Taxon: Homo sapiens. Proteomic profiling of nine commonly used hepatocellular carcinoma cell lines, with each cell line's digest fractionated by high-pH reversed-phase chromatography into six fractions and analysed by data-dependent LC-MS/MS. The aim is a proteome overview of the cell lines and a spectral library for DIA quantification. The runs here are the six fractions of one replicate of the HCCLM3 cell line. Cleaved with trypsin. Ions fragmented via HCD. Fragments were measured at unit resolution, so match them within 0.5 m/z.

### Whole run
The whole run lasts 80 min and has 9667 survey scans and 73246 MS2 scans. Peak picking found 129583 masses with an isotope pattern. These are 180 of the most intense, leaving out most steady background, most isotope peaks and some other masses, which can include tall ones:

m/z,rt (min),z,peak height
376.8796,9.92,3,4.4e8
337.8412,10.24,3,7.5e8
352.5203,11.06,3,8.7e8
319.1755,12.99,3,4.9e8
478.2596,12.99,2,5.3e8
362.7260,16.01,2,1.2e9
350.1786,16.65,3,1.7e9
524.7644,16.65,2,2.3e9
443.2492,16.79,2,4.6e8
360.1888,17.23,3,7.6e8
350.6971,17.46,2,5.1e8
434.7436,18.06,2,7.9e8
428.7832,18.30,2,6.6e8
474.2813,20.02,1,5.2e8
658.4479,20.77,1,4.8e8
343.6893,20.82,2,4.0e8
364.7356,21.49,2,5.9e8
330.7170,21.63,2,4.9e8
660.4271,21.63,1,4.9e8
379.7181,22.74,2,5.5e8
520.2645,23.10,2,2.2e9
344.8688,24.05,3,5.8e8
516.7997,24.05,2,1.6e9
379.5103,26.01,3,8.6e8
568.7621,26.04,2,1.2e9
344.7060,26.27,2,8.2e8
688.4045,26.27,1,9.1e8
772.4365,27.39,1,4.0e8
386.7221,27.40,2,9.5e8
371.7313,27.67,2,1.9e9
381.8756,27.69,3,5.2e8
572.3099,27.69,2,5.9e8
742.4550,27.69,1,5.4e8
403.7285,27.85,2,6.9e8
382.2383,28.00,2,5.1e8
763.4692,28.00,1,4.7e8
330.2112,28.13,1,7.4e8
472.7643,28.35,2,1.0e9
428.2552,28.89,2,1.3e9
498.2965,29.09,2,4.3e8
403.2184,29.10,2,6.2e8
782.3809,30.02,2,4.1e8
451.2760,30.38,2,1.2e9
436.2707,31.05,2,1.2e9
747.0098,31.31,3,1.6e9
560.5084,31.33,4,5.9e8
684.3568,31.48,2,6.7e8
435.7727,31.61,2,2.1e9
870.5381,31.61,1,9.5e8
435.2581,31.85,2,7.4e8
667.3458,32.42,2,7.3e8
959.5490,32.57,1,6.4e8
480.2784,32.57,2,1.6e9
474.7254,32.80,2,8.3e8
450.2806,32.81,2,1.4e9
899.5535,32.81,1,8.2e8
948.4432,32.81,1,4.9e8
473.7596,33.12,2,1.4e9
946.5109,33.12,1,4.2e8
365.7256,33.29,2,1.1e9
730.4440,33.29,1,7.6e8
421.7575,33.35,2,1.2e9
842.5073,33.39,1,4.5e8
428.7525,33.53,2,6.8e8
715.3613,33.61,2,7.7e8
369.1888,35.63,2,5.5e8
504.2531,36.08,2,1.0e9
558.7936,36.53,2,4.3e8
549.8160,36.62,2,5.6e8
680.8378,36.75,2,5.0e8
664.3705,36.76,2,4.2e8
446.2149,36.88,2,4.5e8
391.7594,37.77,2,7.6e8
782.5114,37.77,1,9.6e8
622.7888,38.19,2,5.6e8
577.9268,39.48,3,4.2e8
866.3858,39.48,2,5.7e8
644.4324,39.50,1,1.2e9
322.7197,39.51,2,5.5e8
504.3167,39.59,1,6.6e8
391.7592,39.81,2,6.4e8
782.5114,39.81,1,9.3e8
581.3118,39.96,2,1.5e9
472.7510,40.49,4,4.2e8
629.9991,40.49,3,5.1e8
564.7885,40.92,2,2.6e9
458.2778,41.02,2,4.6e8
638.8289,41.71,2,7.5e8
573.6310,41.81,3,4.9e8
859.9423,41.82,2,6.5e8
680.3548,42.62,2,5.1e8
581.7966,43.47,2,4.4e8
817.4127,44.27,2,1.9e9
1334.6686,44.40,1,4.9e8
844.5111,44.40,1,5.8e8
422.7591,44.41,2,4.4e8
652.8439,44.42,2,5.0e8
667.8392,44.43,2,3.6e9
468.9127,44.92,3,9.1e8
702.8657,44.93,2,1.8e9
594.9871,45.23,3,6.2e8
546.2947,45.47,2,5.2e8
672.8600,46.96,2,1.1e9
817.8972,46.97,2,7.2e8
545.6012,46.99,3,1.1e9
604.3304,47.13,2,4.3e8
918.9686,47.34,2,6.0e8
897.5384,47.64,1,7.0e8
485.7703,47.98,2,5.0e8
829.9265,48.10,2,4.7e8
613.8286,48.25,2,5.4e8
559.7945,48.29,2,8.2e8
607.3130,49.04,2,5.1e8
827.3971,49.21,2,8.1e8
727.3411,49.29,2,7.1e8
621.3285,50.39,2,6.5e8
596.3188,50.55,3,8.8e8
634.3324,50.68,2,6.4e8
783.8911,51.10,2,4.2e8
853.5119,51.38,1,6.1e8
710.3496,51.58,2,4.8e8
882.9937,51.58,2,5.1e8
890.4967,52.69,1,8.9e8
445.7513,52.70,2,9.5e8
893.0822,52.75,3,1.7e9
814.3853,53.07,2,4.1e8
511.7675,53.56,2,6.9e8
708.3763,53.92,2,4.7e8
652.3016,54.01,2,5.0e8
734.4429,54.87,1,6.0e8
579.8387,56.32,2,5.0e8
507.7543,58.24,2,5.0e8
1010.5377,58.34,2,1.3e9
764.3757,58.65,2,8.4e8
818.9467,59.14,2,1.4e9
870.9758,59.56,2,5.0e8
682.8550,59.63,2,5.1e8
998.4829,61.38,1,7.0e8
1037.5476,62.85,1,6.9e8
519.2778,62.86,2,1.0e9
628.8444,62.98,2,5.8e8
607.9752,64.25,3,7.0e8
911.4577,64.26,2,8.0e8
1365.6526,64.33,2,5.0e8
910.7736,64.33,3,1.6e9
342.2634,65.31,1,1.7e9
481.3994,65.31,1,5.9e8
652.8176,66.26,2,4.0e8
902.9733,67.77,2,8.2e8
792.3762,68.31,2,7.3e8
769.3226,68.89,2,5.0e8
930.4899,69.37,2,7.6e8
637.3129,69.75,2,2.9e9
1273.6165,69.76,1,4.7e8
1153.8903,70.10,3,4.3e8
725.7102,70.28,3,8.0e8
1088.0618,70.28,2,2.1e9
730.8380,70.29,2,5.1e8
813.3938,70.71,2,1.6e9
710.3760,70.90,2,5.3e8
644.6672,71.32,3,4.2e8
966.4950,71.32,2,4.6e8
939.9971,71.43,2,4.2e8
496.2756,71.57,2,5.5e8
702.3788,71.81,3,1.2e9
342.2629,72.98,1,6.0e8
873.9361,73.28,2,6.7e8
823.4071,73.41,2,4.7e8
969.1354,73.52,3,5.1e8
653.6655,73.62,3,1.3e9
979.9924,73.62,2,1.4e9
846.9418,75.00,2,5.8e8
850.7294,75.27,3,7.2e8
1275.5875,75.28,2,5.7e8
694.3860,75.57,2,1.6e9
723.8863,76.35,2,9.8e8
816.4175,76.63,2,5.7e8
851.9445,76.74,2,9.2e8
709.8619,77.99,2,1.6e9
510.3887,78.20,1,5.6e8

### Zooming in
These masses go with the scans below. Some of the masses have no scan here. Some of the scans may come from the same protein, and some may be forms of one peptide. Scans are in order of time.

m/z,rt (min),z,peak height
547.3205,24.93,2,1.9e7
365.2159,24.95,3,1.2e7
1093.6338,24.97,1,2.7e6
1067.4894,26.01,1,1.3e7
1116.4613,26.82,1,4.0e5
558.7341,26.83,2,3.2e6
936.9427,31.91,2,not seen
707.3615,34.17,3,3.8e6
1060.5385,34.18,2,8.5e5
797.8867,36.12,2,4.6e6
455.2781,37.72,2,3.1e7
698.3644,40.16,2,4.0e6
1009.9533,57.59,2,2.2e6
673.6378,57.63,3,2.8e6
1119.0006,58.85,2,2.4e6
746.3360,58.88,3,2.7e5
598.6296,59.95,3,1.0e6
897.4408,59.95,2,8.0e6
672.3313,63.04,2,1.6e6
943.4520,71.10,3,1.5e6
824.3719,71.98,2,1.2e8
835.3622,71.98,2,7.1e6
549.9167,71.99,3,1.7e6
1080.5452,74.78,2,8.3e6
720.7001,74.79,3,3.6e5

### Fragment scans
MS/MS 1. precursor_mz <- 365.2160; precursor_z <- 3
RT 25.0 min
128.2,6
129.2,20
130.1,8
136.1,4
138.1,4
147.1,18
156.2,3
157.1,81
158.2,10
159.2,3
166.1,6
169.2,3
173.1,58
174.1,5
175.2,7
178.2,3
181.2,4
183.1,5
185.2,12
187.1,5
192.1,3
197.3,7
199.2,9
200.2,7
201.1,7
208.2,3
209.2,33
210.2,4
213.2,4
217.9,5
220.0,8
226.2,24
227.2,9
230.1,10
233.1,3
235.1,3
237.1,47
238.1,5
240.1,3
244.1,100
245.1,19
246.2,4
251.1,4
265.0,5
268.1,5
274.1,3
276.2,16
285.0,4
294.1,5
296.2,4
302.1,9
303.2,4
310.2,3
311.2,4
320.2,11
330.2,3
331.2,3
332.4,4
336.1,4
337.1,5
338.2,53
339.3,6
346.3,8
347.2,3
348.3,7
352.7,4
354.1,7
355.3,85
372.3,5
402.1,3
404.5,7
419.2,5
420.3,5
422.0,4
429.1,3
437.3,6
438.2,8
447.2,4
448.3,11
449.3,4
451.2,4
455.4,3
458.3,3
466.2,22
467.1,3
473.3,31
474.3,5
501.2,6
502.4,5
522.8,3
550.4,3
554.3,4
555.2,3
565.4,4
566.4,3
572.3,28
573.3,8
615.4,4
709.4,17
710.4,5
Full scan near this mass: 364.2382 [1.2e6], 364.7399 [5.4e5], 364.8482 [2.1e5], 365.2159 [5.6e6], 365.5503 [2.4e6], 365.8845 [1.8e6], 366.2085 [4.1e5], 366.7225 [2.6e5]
Fragment assignments: 244.1 -> y2 | 355.3 -> y6++ | 157.1 -> a2 | 237.1 -> y4++ or y6+++ | 473.3 -> y4 | 572.3 -> y5 | 226.2 -> y2-H2O | 129.2 -> y1-H2O | 147.1 -> y1 | 709.4 -> y6 | 185.2 -> b2 | 302.1 -> b6-H2O++ | 573.3 -> y5 13C | 372.3 -> y3 | 710.4 -> y6 13C
Possible identities: {"ALTVHVTQPK": 0.99}

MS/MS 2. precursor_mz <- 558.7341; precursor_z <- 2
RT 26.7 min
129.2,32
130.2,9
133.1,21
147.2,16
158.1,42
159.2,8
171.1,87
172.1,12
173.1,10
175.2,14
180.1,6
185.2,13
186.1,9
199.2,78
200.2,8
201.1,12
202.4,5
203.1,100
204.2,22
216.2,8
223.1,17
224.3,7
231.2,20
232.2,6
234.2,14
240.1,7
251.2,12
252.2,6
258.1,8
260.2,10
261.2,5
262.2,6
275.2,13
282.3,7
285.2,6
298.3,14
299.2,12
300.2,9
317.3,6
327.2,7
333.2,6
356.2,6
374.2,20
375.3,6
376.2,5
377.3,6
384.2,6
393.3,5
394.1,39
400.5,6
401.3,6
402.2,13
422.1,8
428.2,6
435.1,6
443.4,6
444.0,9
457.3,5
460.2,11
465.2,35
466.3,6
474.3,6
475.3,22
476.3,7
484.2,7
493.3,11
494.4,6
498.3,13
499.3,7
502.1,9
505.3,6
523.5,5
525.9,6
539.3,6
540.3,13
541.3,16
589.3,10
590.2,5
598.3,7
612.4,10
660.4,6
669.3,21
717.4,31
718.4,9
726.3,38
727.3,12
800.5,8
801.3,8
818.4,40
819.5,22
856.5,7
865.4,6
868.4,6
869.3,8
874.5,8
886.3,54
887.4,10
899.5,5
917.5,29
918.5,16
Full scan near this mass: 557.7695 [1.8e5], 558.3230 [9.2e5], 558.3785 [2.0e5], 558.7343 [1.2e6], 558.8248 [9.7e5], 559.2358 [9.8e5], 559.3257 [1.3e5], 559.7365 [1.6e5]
Fragment assignments: 203.1 -> a2 | 886.3 -> y8 | 394.1 -> y3 | 726.3 -> y7 | 465.2 -> y4 | 129.2 -> y1-H2O | 669.3 -> y6 | 231.2 -> b2 | 147.2 -> y1 | 234.2 -> y2 | 727.3 -> y7 13C | 493.3 -> y9++ | 887.4 -> y8 13C | 612.4 -> y5 | 869.3 -> y8-NH3 | 216.2 -> y2-H2O | 868.4 -> y8-H2O | 466.3 -> y4 13C | 865.4 -> b8-H2O
Possible identities: {"MVC[+57.0215]GGFAC[+57.0215]SK": 0.99}

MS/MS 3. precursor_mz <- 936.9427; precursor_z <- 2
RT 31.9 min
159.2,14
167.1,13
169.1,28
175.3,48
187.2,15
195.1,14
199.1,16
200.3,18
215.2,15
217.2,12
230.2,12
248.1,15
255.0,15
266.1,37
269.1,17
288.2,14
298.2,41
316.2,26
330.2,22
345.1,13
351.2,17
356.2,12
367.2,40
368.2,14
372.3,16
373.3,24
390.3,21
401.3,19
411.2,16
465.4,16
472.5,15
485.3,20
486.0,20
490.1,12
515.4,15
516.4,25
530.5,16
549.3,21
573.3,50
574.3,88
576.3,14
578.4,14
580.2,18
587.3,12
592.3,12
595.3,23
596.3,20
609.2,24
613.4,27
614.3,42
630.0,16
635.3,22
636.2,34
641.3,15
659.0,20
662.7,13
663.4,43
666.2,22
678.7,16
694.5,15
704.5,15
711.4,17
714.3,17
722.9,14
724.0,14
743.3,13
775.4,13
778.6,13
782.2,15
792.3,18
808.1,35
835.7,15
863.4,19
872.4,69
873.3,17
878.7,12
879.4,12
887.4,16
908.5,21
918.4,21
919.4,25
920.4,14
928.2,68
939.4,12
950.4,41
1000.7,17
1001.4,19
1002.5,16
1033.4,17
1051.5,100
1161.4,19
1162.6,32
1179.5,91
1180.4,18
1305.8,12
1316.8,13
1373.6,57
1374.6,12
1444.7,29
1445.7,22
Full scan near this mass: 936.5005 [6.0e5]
Fragment assignments: 1051.5 -> y10 | 1179.5 -> y11 | 928.2 -> parent-H2O++ | 1373.6 -> y13 | 175.3 -> y1 | 663.4 -> y6 | 298.2 -> b3-H2O | 950.4 -> y9 | 1162.6 -> y11-NH3 | 1444.7 -> y14 | 169.1 -> b2-H2O | 316.2 -> b3 | 1445.7 -> y14 13C | 390.3 -> y4 | 659.0 -> y12++ | 401.3 -> a4 | 863.4 -> y8 | 792.3 -> y7 | 1180.4 -> y11 13C | 887.4 -> y17++ | 411.2 -> b4-H2O | 187.2 -> b2 | 215.2 -> y2-NH3 | 694.5 -> b7 | 288.2 -> a3 | 576.3 -> y5 | 722.9 -> y14++ | 775.4 -> y7-NH3 | 1316.8 -> y12 | 1374.6 -> y13 13C
Possible identities: {"VSELAGHQTSAESWGTGR": 0.99}

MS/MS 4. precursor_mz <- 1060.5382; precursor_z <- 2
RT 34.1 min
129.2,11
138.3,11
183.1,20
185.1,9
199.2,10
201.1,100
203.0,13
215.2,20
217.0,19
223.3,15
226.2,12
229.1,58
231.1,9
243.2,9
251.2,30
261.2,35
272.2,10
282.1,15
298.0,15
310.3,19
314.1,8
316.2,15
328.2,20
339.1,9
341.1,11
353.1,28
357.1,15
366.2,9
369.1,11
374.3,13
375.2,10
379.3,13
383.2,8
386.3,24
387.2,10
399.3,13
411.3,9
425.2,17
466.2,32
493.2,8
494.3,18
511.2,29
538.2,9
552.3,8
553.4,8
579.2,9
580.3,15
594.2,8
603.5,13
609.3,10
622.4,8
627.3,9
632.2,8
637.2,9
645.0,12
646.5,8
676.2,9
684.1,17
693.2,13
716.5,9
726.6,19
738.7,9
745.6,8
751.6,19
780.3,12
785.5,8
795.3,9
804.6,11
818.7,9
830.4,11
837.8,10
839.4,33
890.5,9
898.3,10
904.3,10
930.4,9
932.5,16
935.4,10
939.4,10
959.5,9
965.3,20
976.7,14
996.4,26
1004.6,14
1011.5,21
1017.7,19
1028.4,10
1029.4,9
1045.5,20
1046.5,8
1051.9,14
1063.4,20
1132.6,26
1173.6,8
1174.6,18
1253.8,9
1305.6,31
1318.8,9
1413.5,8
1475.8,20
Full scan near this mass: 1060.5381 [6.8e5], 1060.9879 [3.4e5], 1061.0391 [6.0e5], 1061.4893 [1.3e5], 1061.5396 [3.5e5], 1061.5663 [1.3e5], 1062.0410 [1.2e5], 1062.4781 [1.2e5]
Fragment assignments: 201.1 -> a2 | 229.1 -> b2 | 261.2 -> y2 | 839.4 -> y7 | 1305.6 -> y11 | 511.2 -> y4 | 1045.5 -> y9-H2O | 328.2 -> b3 | 1063.4 -> y9 | 1475.8 -> y13 | 310.3 -> b3-H2O | 1174.6 -> y10-NH3 | 494.3 -> y4-NH3 | 425.2 -> b4-H2O | 976.7 -> y8 | 374.3 -> y3 | 243.2 -> y2-H2O | 959.5 -> y8-NH3 | 627.3 -> b6-H2O | 1173.6 -> y10-H2O | 1046.5 -> y9-H2O 13C | 622.4 -> y5-NH3 | 632.2 -> b12-H2O++ | 493.2 -> y4-H2O
Possible identities: {"EVVDTTGLNQSHLSQHLNK": 0.99}

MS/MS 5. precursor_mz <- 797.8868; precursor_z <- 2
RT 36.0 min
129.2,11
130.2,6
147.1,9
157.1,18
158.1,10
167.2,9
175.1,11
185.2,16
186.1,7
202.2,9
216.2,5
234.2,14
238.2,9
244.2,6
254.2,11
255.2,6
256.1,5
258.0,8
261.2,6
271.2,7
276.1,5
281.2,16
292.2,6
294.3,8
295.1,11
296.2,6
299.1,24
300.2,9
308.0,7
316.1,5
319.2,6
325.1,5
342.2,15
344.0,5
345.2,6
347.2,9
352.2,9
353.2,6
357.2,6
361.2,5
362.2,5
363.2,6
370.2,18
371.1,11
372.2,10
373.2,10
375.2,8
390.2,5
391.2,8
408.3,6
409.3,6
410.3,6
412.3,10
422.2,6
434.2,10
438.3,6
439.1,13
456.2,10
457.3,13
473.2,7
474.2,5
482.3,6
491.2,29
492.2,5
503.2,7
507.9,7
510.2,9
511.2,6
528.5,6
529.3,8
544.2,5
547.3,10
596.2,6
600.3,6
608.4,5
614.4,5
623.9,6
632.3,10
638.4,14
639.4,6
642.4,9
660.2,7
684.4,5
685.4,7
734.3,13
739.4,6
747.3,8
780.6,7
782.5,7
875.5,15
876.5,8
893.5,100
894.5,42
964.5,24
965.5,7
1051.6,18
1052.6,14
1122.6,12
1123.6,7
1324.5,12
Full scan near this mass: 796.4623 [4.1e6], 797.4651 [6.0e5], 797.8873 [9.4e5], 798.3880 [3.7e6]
Fragment assignments: 893.5 -> y9 | 894.5 -> y9 13C | 491.2 -> y5 | 964.5 -> y10 | 1051.6 -> y11 | 157.1 -> b2-H2O | 875.5 -> y9-H2O | 342.2 -> b4-NH3 | 638.4 -> y6 | 234.2 -> y2 | 1052.6 -> y11 13C | 1122.6 -> y12 | 254.2 -> b3-H2O | 175.1 -> b2 | 129.2 -> y1-H2O | 434.2 -> y4 | 456.2 -> b5-NH3 | 147.1 -> y1 or a2 | 347.2 -> y3 | 1123.6 -> y12 13C | 965.5 -> y10 13C | 473.2 -> b5 | 685.4 -> b8-NH3 | 244.2 -> a3 | 739.4 -> y7 | 639.4 -> y6 13C | 492.2 -> y5 13C | 216.2 -> y2-H2O | 544.2 -> b6 | 684.4 -> b8-H2O
Possible identities: {"SSPSNASAPGTFGSLSK": 0.99}

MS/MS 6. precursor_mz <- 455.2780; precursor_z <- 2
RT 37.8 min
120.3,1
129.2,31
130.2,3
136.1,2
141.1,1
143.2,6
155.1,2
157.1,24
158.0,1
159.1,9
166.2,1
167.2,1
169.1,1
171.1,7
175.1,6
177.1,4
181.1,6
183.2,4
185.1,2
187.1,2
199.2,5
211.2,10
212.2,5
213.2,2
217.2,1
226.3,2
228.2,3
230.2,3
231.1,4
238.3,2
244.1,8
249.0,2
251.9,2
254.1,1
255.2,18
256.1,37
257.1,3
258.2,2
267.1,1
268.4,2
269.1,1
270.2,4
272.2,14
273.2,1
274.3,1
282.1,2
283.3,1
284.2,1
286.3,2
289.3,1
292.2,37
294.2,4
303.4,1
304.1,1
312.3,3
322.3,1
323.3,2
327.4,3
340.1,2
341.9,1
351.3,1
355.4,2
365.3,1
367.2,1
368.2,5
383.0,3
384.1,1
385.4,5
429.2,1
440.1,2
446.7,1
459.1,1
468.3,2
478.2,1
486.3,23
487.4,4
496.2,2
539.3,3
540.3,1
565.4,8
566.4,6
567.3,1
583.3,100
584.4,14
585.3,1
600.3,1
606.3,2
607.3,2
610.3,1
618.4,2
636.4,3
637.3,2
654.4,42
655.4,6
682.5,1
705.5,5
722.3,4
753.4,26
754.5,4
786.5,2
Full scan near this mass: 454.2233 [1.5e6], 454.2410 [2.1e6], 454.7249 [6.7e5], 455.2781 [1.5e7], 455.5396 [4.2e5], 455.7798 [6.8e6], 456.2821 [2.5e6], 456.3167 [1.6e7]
Fragment assignments: 583.3 -> y5 | 654.4 -> y6 | 292.2 -> y5++ | 256.1 -> b3 | 129.2 -> a2 | 753.4 -> y7 | 157.1 -> b2 | 486.3 -> y4 | 255.2 -> y2-NH3 | 584.4 -> y5 13C | 272.2 -> y2 | 565.4 -> y5-H2O | 655.4 -> y6 13C | 175.1 -> y1 | 385.4 -> y3 | 487.4 -> y4 13C | 754.5 -> y7 13C | 636.4 -> y6-H2O | 228.2 -> a3 | 468.3 -> y4-H2O
Possible identities: {"GVVAPTLPR": 0.99}

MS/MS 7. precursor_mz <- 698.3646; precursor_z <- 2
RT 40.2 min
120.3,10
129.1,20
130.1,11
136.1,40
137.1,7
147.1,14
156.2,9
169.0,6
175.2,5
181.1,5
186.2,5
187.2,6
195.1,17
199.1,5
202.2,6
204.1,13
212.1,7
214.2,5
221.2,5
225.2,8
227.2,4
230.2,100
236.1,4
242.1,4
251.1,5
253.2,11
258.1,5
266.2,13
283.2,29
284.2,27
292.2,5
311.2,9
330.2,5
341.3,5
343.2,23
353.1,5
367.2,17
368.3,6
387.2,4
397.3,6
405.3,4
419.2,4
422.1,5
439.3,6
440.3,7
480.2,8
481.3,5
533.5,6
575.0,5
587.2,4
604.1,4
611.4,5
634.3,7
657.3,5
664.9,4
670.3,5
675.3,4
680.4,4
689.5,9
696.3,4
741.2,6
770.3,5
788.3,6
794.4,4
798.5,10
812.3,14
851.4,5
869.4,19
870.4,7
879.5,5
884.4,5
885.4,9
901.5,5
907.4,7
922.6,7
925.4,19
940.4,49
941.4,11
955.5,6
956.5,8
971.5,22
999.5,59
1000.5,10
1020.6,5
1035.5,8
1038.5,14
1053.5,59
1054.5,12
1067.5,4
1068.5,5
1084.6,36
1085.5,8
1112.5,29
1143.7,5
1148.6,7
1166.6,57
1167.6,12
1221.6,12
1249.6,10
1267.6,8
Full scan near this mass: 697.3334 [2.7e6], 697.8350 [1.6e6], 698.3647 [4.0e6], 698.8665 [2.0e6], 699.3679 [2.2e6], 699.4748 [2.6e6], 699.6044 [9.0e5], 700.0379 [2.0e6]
Fragment assignments: 230.2 -> b2 | 1053.5 -> y9 | 999.5 -> b9 | 1166.6 -> y10 | 940.4 -> y8 | 136.1 -> immonium Y | 1084.6 -> a10 | 1112.5 -> b10 | 284.2 -> y2 | 343.2 -> b3 | 971.5 -> a9 | 129.1 -> y1-H2O | 869.4 -> y7 | 147.1 -> y1 | 266.2 -> y2-H2O | 1221.6 -> a11 | 1167.6 -> y10 13C | 1054.5 -> y9 13C | 941.4 -> y8 13C | 798.5 -> y6 | 1249.6 -> b11 | 1000.5 -> b9 13C | 689.5 -> parent-H2O++ | 1035.5 -> y9-H2O | 1148.6 -> y10-H2O | 870.4 -> y7 13C | 212.1 -> b2-H2O | 439.3 -> b4-NH3 | 397.3 -> y3 | 851.4 -> y7-H2O
Possible identities: {"TQILAASYELHK + a sodium ion in place of a proton (+21.982 Da) (site open)": 0.90}

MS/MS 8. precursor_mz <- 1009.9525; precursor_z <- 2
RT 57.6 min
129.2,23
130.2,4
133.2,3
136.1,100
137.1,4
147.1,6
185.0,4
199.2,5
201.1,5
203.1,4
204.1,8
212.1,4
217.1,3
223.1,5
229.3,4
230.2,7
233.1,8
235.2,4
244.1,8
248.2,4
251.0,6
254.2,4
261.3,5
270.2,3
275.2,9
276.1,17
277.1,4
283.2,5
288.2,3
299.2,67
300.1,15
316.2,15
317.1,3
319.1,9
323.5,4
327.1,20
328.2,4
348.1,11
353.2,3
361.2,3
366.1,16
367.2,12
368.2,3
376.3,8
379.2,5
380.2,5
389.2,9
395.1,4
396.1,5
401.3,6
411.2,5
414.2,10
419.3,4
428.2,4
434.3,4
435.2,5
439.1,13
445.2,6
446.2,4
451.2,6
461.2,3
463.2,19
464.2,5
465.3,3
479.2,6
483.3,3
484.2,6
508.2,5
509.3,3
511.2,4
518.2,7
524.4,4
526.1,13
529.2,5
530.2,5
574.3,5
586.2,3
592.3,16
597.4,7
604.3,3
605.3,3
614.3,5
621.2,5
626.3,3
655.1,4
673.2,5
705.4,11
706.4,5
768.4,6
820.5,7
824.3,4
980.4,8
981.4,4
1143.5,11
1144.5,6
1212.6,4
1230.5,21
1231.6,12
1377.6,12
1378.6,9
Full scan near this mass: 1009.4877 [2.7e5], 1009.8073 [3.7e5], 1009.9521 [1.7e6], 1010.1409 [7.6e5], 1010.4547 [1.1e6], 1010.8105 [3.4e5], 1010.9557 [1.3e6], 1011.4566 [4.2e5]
Fragment assignments: 299.2 -> a2 | 1230.5 -> y10 | 327.1 -> b2 | 463.2 -> y4 | 592.3 -> y5 | 1377.6 -> y11 | 1231.6 -> y10 13C | 1143.5 -> y9 | 705.4 -> y6 | 414.2 -> b3 | 1378.6 -> y11 13C | 275.2 -> y2 | 376.3 -> y3 | 980.4 -> y8 | 820.5 -> y7 | 1144.5 -> y9 13C | 147.1 -> y1 | 464.2 -> y4 13C | 574.3 -> y5-H2O | 396.1 -> b3-H2O | 529.2 -> b4 | 614.3 -> a5 | 706.4 -> y6 13C | 511.2 -> b4-H2O | 981.4 -> y8 13C
Possible identities: {"YYSDLFSYC[+57.0215]DIESTKK": 0.99}

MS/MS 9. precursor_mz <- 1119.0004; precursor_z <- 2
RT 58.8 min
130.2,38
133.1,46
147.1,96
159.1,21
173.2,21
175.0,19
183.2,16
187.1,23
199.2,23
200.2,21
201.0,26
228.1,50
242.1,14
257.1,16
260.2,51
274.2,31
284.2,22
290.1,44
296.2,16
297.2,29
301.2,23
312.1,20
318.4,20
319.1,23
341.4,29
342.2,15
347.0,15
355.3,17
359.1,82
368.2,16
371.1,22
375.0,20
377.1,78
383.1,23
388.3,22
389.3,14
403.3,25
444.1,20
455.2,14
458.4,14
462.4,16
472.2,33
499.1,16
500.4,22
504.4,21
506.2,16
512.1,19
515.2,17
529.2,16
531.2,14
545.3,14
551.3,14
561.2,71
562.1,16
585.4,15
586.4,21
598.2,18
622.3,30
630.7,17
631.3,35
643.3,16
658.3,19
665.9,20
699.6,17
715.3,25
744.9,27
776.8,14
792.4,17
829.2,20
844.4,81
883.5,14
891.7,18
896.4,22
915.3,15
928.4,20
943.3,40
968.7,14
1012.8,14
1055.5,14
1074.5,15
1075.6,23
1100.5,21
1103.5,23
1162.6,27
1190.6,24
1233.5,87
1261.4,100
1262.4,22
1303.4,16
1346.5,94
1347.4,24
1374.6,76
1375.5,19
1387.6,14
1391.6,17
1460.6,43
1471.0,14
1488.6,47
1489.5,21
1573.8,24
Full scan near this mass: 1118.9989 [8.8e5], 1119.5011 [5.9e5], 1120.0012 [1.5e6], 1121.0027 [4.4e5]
Fragment assignments: 1261.4 -> b12 | 147.1 -> y1 | 844.4 -> b8 | 377.1 -> a4 | 1374.6 -> b13 | 561.2 -> b5 | 260.2 -> y2 | 1488.6 -> b14 | 290.1 -> a3 | 943.3 -> b9 | 631.3 -> b12++ | 715.3 -> b7 | 1573.8 -> a15 | 1190.6 -> b11 | 187.1 -> b2 | 1103.5 -> b10 | 1262.4 -> b12 13C | 159.1 -> a2 | 1489.5 -> b14 13C | 1375.5 -> b13 13C | 658.3 -> b6 | 562.1 -> b5 13C | 347.0 -> y3 | 242.1 -> y2-H2O
Possible identities: {"GEMSRPGEVC[+57.0215]SALNLC[+57.0215]ESLQ": 0.99}

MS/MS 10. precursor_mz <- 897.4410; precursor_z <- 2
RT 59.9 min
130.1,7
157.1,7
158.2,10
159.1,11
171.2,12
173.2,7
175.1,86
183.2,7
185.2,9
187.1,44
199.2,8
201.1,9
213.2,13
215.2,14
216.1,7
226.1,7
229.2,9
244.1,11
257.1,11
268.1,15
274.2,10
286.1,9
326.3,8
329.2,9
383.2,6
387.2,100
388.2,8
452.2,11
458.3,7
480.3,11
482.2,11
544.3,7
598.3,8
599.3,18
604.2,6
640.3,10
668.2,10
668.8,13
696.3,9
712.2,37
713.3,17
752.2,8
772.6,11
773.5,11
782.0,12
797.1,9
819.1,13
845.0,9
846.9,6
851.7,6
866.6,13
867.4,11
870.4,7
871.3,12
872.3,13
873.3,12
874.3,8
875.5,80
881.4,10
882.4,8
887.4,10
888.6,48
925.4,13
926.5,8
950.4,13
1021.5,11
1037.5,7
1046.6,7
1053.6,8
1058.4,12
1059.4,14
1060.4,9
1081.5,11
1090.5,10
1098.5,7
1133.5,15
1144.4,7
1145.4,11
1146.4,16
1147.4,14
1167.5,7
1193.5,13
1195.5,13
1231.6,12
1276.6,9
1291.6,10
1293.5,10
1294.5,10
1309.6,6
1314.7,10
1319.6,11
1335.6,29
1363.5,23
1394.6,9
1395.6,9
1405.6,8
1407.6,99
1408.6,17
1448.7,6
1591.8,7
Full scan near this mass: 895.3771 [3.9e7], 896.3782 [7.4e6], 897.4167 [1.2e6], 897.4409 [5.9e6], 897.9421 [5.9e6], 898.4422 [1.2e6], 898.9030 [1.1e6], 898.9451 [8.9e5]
Fragment assignments: 387.2 -> y3 | 1407.6 -> b12 | 175.1 -> y1 | 888.6 -> parent-H2O++ | 187.1 -> a2 | 599.3 -> y5 | 1408.6 -> b12 13C | 713.3 -> y6 | 215.2 -> b2 | 950.4 -> b8-H2O | 1195.5 -> b10 | 1081.5 -> b9 | 159.1 -> immonium W | 452.2 -> a4 | 480.3 -> b4 | 257.1 -> y2-NH3 | 1314.7 -> y11 | 274.2 -> y2 | 329.2 -> b3 | 696.3 -> y6-NH3 | 388.2 -> y3 13C | 157.1 -> y1-H2O | 1167.5 -> a10 | 1591.8 -> a14 | 846.9 -> y14++ | 1448.7 -> y12-NH3
Possible identities: {"TLNEWSSQINPDLVR and a sodium ion in place of a proton (+21.982 Da), position not fixed by the fragments": 0.90}

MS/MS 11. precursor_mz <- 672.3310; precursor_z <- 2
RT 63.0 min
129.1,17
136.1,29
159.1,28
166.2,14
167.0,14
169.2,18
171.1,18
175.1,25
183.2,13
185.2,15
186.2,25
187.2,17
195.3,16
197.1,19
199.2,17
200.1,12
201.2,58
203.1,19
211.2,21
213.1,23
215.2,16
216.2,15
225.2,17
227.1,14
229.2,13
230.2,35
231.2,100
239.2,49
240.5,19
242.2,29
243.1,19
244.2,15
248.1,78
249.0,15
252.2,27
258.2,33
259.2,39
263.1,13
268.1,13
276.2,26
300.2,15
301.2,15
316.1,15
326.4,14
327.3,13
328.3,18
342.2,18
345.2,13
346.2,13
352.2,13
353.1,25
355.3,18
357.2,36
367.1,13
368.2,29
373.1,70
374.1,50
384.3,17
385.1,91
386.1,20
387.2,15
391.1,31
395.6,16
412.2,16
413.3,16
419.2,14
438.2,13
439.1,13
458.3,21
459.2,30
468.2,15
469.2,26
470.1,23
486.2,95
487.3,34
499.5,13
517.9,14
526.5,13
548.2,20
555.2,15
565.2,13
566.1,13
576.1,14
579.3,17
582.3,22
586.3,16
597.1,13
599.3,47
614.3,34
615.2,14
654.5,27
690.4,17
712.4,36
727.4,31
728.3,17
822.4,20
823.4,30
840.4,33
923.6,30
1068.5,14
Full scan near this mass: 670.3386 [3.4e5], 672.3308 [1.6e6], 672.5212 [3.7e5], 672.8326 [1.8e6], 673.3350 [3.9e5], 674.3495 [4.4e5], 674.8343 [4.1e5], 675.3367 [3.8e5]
Fragment assignments: 486.2 -> y4 | 385.1 -> y3 | 248.1 -> y2 | 373.1 -> b3-H2O | 599.3 -> y5 | 259.2 -> b2-NH3 | 712.4 -> y6 | 487.3 -> y4 13C | 840.4 -> y7 | 258.2 -> b2-H2O | 391.1 -> b3 | 727.4 -> b6-H2O | 276.2 -> b2 | 469.2 -> y4-NH3 | 386.1 -> y3 13C | 822.4 -> y7-H2O | 1068.5 -> y9 | 367.1 -> y3-H2O
Possible identities: {"QFDIQLLTHND": 0.99}

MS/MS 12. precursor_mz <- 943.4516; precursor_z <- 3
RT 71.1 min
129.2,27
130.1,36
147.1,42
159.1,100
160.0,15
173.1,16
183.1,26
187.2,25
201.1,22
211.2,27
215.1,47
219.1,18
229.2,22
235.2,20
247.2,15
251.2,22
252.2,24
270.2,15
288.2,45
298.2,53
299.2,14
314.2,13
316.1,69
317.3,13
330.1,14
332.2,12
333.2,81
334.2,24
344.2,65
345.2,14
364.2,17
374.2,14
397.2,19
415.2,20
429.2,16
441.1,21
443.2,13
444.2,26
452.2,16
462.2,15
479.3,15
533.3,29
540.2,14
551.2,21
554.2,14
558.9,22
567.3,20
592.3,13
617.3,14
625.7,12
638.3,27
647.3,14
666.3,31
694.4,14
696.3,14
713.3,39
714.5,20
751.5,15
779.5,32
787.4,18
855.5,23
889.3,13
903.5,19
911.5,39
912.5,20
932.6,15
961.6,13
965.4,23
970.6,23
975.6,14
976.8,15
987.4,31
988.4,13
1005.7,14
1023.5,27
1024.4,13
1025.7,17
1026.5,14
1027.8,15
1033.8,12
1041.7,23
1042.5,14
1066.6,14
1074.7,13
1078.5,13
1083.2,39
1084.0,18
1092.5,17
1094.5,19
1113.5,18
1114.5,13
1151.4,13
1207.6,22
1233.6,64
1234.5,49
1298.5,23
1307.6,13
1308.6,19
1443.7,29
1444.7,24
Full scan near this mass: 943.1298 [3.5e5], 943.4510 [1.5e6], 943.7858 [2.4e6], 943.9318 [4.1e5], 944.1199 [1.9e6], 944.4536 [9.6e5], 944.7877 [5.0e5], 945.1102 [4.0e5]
Fragment assignments: 159.1 -> immonium W | 333.2 -> y2 | 316.1 -> b3 | 1233.6 -> y11-NH3 | 298.2 -> b3-H2O | 1234.5 -> y11-NH3 13C | 215.1 -> b2 | 288.2 -> a3 | 147.1 -> y1 | 1083.2 -> b21-H2O++ | 130.1 -> y1-NH3 | 779.5 -> b7 | 666.3 -> b6 | 533.3 -> y4 | 638.3 -> a6 | 444.2 -> y3-H2O | 187.2 -> a2 | 965.4 -> b9 | 970.6 -> b18++ | 1041.7 -> b20++ | 1207.6 -> b11 or y22++ | 415.2 -> b4 | 1094.5 -> b10 | 397.2 -> b4-H2O | 1113.5 -> y10 | 1092.5 -> b21++ | 1025.7 -> y19++ | 462.2 -> y3 | 932.6 -> y17++ | 374.2 -> y6++ | 1026.5 -> y9 | 1307.6 -> y12 | 1114.5 -> y10 13C
Possible identities: {"VDTVNHLADELINSGHSDAATIAEWK with a sodium ion in place of a proton (+21.982 Da); the site is not settled": 0.90}

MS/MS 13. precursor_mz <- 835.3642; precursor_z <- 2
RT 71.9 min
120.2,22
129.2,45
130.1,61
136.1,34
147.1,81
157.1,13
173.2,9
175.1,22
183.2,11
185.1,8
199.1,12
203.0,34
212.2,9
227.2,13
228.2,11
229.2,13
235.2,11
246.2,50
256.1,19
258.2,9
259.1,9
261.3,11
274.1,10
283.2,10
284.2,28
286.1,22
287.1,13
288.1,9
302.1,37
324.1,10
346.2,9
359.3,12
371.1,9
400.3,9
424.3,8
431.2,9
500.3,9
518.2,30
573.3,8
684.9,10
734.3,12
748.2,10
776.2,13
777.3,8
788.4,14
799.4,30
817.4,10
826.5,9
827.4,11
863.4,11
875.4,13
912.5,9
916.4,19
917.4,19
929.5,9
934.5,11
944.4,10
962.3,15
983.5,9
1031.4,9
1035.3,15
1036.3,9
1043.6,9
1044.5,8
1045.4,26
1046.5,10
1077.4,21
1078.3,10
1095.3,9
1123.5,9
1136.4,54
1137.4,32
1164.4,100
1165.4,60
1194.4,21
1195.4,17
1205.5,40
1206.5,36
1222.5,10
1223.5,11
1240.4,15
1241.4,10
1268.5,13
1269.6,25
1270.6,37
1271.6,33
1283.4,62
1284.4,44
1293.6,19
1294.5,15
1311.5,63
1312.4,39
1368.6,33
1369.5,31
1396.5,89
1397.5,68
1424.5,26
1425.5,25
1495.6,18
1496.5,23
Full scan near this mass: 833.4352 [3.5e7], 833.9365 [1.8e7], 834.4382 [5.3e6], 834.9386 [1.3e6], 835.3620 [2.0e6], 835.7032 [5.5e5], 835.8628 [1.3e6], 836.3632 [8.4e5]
Fragment assignments: 1164.4 -> b9 | 147.1 -> y1 | 1311.5 -> b10 | 130.1 -> y1-NH3 | 1165.4 -> b9 13C | 246.2 -> y2 | 129.2 -> y1-H2O | 1205.5 -> y9 | 1312.4 -> b10 13C | 302.1 -> b3 | 1206.5 -> y9 13C | 136.1 -> immonium Y | 203.0 -> b2 | 1368.6 -> y10 | 1369.5 -> y10 13C | 284.2 -> b3-H2O | 1045.4 -> y8 | 1424.5 -> b11 | 1425.5 -> b11 13C | 175.1 -> a2 | 916.4 -> y7 | 1495.6 -> a12 | 359.3 -> y3 | 734.3 -> y11++ | 1046.5 -> y8 13C | 817.4 -> y6 | 684.9 -> y10++ | 274.1 -> a3 | 826.5 -> parent-H2O++ | 185.1 -> b2-H2O
Possible identities: {"SDVYC[+57.0215]EVC[+57.0215]EFLVK + a sodium ion in place of a proton (+21.982 Da) (site open)": 0.90}

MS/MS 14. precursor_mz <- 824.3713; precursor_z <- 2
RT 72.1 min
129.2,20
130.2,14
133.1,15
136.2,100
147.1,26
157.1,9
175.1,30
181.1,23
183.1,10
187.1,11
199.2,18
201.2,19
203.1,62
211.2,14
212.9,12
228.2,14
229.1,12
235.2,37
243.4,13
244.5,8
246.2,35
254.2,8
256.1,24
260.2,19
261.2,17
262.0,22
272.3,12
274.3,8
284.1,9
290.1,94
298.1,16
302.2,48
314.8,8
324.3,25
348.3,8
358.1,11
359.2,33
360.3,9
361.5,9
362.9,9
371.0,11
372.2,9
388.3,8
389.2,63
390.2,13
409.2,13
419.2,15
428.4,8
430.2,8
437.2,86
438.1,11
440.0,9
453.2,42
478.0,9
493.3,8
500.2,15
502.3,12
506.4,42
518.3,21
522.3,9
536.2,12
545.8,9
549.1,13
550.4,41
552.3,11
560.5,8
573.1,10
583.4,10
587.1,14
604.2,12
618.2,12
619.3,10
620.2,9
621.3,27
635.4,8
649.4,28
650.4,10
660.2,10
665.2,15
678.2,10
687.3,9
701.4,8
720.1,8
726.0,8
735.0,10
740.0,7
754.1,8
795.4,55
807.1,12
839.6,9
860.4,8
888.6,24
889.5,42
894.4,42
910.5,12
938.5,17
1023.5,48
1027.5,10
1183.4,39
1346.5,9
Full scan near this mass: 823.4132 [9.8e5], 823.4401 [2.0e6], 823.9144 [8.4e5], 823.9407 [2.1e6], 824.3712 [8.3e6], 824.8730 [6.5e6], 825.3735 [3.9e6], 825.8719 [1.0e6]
Relative to scan 13, this peptide measures about 21.99 Da lighter. Shared peaks include scan 13's b2, b3, y1, y2 and y3. Shifted by that mass: that scan's y6 to 795.4, y7 to 894.4, y8 to 1023.5, y9 to 1183.4, y10 to 1346.5.
Fragment assignments: 136.2 -> immonium Y | 437.2 -> a4 | 203.1 -> b2 | 795.4 -> y6 | 1023.5 -> y8 | 302.2 -> b3 | 506.4 -> y4 | 894.4 -> y7 | 1183.4 -> y9 | 246.2 -> y2 | 359.2 -> y3 | 175.1 -> a2 | 147.1 -> y1 | 129.2 -> y1-H2O | 228.2 -> y2-H2O | 284.1 -> b3-H2O | 1346.5 -> y10 | 360.3 -> y3 13C | 635.4 -> y5 | 274.3 -> a3 | 754.1 -> b6
Possible identities: {"SDVYC[+57.0215]EVC[+57.0215]EFLVK": 0.99}

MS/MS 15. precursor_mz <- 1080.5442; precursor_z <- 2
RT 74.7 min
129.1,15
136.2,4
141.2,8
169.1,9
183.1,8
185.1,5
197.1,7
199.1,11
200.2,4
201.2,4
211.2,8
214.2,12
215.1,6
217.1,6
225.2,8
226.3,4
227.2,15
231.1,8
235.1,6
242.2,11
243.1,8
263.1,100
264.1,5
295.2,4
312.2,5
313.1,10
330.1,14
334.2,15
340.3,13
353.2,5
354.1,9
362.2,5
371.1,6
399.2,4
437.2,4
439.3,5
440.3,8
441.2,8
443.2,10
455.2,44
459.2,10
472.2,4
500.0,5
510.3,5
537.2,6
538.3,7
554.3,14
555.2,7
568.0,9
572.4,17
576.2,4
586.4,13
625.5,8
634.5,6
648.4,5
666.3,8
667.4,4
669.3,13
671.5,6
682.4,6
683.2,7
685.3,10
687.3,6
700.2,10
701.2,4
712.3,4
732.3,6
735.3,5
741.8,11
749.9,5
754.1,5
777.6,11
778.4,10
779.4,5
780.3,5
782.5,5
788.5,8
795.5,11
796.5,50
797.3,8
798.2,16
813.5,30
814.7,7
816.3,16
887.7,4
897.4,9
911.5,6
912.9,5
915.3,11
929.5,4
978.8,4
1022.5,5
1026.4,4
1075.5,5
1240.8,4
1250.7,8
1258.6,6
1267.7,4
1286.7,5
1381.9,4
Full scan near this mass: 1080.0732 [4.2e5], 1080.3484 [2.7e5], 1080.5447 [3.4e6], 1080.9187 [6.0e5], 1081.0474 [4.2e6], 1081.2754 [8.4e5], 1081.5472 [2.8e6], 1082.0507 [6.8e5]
Fragment assignments: 263.1 -> y2 | 796.5 -> b7-NH3 | 813.5 -> b7 | 572.4 -> b5 | 334.2 -> y3 | 554.3 -> b5-H2O | 214.2 -> a2 | 242.2 -> b2 | 795.5 -> b7-H2O | 354.1 -> b3-NH3 | 797.3 -> b7-NH3 13C | 225.2 -> b2-NH3 | 440.3 -> b4-H2O | 682.4 -> b6-H2O | 371.1 -> b3 | 353.2 -> b3-H2O | 1022.5 -> b9-NH3 | 1267.7 -> b11
Possible identities: {"QLESNKIPELDMTEVVAPF": 0.99}

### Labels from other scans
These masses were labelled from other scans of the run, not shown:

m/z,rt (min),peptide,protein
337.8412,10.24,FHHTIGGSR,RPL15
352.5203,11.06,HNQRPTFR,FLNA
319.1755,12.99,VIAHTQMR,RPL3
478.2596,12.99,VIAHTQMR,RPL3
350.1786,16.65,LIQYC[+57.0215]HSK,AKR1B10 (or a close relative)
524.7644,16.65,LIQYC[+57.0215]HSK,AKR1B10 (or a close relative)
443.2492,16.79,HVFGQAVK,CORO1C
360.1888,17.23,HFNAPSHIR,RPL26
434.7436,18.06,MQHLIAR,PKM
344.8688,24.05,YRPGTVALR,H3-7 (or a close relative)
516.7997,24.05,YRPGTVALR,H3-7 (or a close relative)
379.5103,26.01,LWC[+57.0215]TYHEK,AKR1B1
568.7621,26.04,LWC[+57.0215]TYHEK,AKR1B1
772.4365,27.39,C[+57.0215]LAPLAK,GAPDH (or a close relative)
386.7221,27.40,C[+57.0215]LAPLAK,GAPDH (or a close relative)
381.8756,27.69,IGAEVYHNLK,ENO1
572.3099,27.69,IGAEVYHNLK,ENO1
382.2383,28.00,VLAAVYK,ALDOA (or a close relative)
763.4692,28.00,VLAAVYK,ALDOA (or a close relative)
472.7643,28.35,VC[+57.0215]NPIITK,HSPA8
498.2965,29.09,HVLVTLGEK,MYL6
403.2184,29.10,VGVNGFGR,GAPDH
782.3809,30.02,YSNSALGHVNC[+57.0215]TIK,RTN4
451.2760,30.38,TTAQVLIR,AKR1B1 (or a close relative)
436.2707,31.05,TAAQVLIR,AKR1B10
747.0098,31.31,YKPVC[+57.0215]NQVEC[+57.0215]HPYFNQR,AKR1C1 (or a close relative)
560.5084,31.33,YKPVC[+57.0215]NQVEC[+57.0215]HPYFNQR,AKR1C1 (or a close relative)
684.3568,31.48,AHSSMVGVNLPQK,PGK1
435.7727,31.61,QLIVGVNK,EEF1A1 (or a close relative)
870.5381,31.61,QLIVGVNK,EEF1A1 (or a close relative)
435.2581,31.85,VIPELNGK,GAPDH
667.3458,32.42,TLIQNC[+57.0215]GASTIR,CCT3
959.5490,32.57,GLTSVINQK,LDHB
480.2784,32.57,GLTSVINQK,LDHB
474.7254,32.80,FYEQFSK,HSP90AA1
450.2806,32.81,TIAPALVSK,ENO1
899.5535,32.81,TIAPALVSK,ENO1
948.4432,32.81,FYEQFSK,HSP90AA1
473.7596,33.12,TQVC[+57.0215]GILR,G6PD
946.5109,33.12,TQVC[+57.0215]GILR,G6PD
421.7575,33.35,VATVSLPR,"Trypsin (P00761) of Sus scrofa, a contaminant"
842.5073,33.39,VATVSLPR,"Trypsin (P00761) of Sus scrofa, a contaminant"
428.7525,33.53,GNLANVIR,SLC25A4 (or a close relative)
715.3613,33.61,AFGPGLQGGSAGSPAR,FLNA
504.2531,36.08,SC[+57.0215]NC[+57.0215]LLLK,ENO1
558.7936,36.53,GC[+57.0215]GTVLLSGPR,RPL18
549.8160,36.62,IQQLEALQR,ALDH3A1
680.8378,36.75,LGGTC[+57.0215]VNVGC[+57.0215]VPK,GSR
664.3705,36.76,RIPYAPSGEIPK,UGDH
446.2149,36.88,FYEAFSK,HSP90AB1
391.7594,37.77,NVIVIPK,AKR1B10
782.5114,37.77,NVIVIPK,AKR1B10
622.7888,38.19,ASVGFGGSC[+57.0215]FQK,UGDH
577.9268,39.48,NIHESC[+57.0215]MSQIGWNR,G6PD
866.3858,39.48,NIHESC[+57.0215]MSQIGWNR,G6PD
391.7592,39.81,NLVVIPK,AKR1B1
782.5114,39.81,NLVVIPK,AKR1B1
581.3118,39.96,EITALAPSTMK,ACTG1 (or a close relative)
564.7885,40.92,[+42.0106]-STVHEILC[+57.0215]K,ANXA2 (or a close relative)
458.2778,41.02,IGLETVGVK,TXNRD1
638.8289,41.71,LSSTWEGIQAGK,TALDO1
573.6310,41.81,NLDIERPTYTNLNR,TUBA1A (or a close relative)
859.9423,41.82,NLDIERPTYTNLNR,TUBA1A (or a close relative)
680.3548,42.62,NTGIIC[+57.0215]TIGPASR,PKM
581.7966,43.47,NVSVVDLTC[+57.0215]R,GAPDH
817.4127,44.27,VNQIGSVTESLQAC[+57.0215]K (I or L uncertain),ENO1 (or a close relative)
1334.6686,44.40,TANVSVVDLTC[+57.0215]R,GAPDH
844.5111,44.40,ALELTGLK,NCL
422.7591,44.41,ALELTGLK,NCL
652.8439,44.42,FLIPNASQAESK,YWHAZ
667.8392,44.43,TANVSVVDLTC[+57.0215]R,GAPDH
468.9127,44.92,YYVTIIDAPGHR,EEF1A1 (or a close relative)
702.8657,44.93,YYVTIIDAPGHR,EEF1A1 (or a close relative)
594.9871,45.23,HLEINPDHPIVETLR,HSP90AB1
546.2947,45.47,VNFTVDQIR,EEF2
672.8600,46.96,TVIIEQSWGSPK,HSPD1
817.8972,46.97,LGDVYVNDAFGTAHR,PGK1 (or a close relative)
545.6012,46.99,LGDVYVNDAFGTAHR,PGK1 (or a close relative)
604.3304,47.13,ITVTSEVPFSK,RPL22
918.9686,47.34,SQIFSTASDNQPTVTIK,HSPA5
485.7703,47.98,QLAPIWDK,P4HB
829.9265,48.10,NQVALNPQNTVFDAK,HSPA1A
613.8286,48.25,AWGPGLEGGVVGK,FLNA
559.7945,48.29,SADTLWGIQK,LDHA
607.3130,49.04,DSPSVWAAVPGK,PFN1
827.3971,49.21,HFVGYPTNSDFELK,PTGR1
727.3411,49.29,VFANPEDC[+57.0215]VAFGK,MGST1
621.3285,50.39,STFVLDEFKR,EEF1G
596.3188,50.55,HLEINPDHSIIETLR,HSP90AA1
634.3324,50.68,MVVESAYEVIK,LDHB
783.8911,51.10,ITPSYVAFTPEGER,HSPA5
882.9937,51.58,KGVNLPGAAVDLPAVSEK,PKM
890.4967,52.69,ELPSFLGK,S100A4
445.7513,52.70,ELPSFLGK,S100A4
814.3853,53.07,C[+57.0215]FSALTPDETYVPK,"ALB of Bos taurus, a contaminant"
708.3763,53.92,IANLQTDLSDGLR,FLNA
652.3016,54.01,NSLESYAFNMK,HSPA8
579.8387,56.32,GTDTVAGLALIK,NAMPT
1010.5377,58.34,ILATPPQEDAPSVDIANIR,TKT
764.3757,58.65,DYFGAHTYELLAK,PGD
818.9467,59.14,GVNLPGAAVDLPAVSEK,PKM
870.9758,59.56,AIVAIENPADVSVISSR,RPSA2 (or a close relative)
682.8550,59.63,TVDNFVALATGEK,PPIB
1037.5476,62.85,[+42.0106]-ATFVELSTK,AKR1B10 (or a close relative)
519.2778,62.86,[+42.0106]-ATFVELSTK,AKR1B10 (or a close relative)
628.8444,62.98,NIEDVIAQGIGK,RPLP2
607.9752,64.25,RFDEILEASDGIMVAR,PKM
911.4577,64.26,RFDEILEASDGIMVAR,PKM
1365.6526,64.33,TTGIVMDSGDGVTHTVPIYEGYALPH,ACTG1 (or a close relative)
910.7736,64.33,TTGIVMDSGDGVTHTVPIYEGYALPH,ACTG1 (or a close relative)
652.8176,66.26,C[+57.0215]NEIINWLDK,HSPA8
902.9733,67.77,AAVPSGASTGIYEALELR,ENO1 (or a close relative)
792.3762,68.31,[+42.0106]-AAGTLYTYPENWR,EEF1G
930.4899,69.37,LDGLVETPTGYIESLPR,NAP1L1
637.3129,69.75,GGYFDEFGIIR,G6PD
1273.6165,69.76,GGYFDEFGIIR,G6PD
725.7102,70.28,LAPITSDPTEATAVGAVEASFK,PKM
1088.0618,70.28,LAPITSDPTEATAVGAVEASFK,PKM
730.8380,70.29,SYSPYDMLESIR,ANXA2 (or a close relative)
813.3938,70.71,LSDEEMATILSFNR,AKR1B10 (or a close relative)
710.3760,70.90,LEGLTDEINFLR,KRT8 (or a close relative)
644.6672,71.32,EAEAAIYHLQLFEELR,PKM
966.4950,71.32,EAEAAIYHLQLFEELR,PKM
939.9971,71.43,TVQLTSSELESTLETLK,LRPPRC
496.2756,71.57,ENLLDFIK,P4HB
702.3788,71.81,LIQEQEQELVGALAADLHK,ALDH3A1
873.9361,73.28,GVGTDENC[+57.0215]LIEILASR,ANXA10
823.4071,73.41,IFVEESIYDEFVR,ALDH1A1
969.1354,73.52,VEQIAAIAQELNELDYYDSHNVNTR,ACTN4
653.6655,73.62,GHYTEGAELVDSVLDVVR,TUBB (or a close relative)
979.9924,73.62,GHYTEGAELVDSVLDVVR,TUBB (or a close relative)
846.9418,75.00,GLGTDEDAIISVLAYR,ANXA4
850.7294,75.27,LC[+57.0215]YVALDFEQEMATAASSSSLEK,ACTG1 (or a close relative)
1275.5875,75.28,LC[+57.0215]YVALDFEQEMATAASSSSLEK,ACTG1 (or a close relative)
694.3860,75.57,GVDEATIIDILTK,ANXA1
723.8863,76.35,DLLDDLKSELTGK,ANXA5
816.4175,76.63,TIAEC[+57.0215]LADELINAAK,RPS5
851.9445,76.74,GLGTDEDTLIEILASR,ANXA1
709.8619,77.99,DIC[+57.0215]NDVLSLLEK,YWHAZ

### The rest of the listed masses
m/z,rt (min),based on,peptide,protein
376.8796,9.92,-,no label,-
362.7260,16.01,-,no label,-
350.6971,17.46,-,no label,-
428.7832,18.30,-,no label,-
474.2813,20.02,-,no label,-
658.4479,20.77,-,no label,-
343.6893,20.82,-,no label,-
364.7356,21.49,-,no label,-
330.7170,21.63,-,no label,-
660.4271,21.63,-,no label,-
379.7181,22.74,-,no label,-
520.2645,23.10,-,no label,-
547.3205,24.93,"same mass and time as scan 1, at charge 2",ALTVHVTQPK,PSAP
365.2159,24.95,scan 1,ALTVHVTQPK,PSAP
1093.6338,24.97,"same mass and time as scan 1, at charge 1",ALTVHVTQPK,PSAP
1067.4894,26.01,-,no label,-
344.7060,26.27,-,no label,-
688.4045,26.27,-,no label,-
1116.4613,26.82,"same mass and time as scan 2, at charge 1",MVC[+57.0215]GGFAC[+57.0215]SK,TSPAN13 (or a close relative)
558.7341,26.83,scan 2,MVC[+57.0215]GGFAC[+57.0215]SK,TSPAN13 (or a close relative)
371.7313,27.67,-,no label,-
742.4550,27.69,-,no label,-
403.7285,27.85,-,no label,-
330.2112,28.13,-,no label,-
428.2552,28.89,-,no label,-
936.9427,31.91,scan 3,VSELAGHQTSAESWGTGR,RPL4
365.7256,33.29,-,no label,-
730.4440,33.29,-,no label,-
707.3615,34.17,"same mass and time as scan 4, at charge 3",EVVDTTGLNQSHLSQHLNK,HNF1A
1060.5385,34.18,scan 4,EVVDTTGLNQSHLSQHLNK,HNF1A
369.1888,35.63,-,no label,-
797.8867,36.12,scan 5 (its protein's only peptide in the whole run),SSPSNASAPGTFGSLSK,ANKS4B (rests on one peptide)
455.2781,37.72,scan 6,GVVAPTLPR,RECQL
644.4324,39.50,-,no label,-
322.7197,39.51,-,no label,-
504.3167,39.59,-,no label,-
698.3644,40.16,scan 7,"TQILAASYELHK plus a sodium ion in place of a proton (+21.982 Da), site not determined",SPTBN1
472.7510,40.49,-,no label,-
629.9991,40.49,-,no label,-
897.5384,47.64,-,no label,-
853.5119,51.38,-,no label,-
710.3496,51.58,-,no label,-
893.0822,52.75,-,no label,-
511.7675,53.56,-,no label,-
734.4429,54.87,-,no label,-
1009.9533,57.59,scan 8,YYSDLFSYC[+57.0215]DIESTKK,REPS1
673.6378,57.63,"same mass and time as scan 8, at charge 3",YYSDLFSYC[+57.0215]DIESTKK,REPS1
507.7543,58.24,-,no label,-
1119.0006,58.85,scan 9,GEMSRPGEVC[+57.0215]SALNLC[+57.0215]ESLQ,PSAP
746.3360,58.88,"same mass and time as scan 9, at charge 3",GEMSRPGEVC[+57.0215]SALNLC[+57.0215]ESLQ,PSAP
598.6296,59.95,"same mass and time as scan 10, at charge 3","TLNEWSSQINPDLVR and a sodium ion in place of a proton (+21.982 Da), position not fixed by the fragments",GCLM
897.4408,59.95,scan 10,"TLNEWSSQINPDLVR, carrying a sodium ion in place of a proton (+21.982 Da) at an undetermined site",GCLM
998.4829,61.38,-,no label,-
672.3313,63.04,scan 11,QFDIQLLTHND,GCLM
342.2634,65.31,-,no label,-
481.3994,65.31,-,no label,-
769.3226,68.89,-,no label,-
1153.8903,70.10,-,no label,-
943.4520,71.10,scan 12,VDTVNHLADELINSGHSDAATIAEWK with a sodium ion in place of a proton (+21.982 Da) (unlocalised),SPTBN1
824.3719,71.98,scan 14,SDVYC[+57.0215]EVC[+57.0215]EFLVK,PSAP
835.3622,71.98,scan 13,"SDVYC[+57.0215]EVC[+57.0215]EFLVK plus a sodium ion in place of a proton (+21.982 Da), site not determined",PSAP
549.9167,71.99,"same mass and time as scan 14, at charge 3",SDVYC[+57.0215]EVC[+57.0215]EFLVK,PSAP
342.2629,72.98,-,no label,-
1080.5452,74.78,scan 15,QLESNKIPELDMTEVVAPF,PSAP
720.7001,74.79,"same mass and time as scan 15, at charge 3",QLESNKIPELDMTEVVAPF,PSAP
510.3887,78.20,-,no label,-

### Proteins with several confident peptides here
- Scans 1, 9, 13, 14 and 15: 4 peptides of Prosaposin (PSAP, P07602). These scans cover residues 123-142, 153-171, 311-323 and 395-404 of its 524 residues.
- Scans 7 and 12: 2 peptides of Spectrin beta chain, non-erythrocytic 1 (SPTBN1, Q01082). These scans cover residues 1755-1780 and 1798-1809 of its 2364 residues.
- Scans 10 and 11: 2 peptides of Glutamate--cysteine ligase regulatory subunit (GCLM, P48507). These scans cover residues 50-64 and 206-216 of its 274 residues.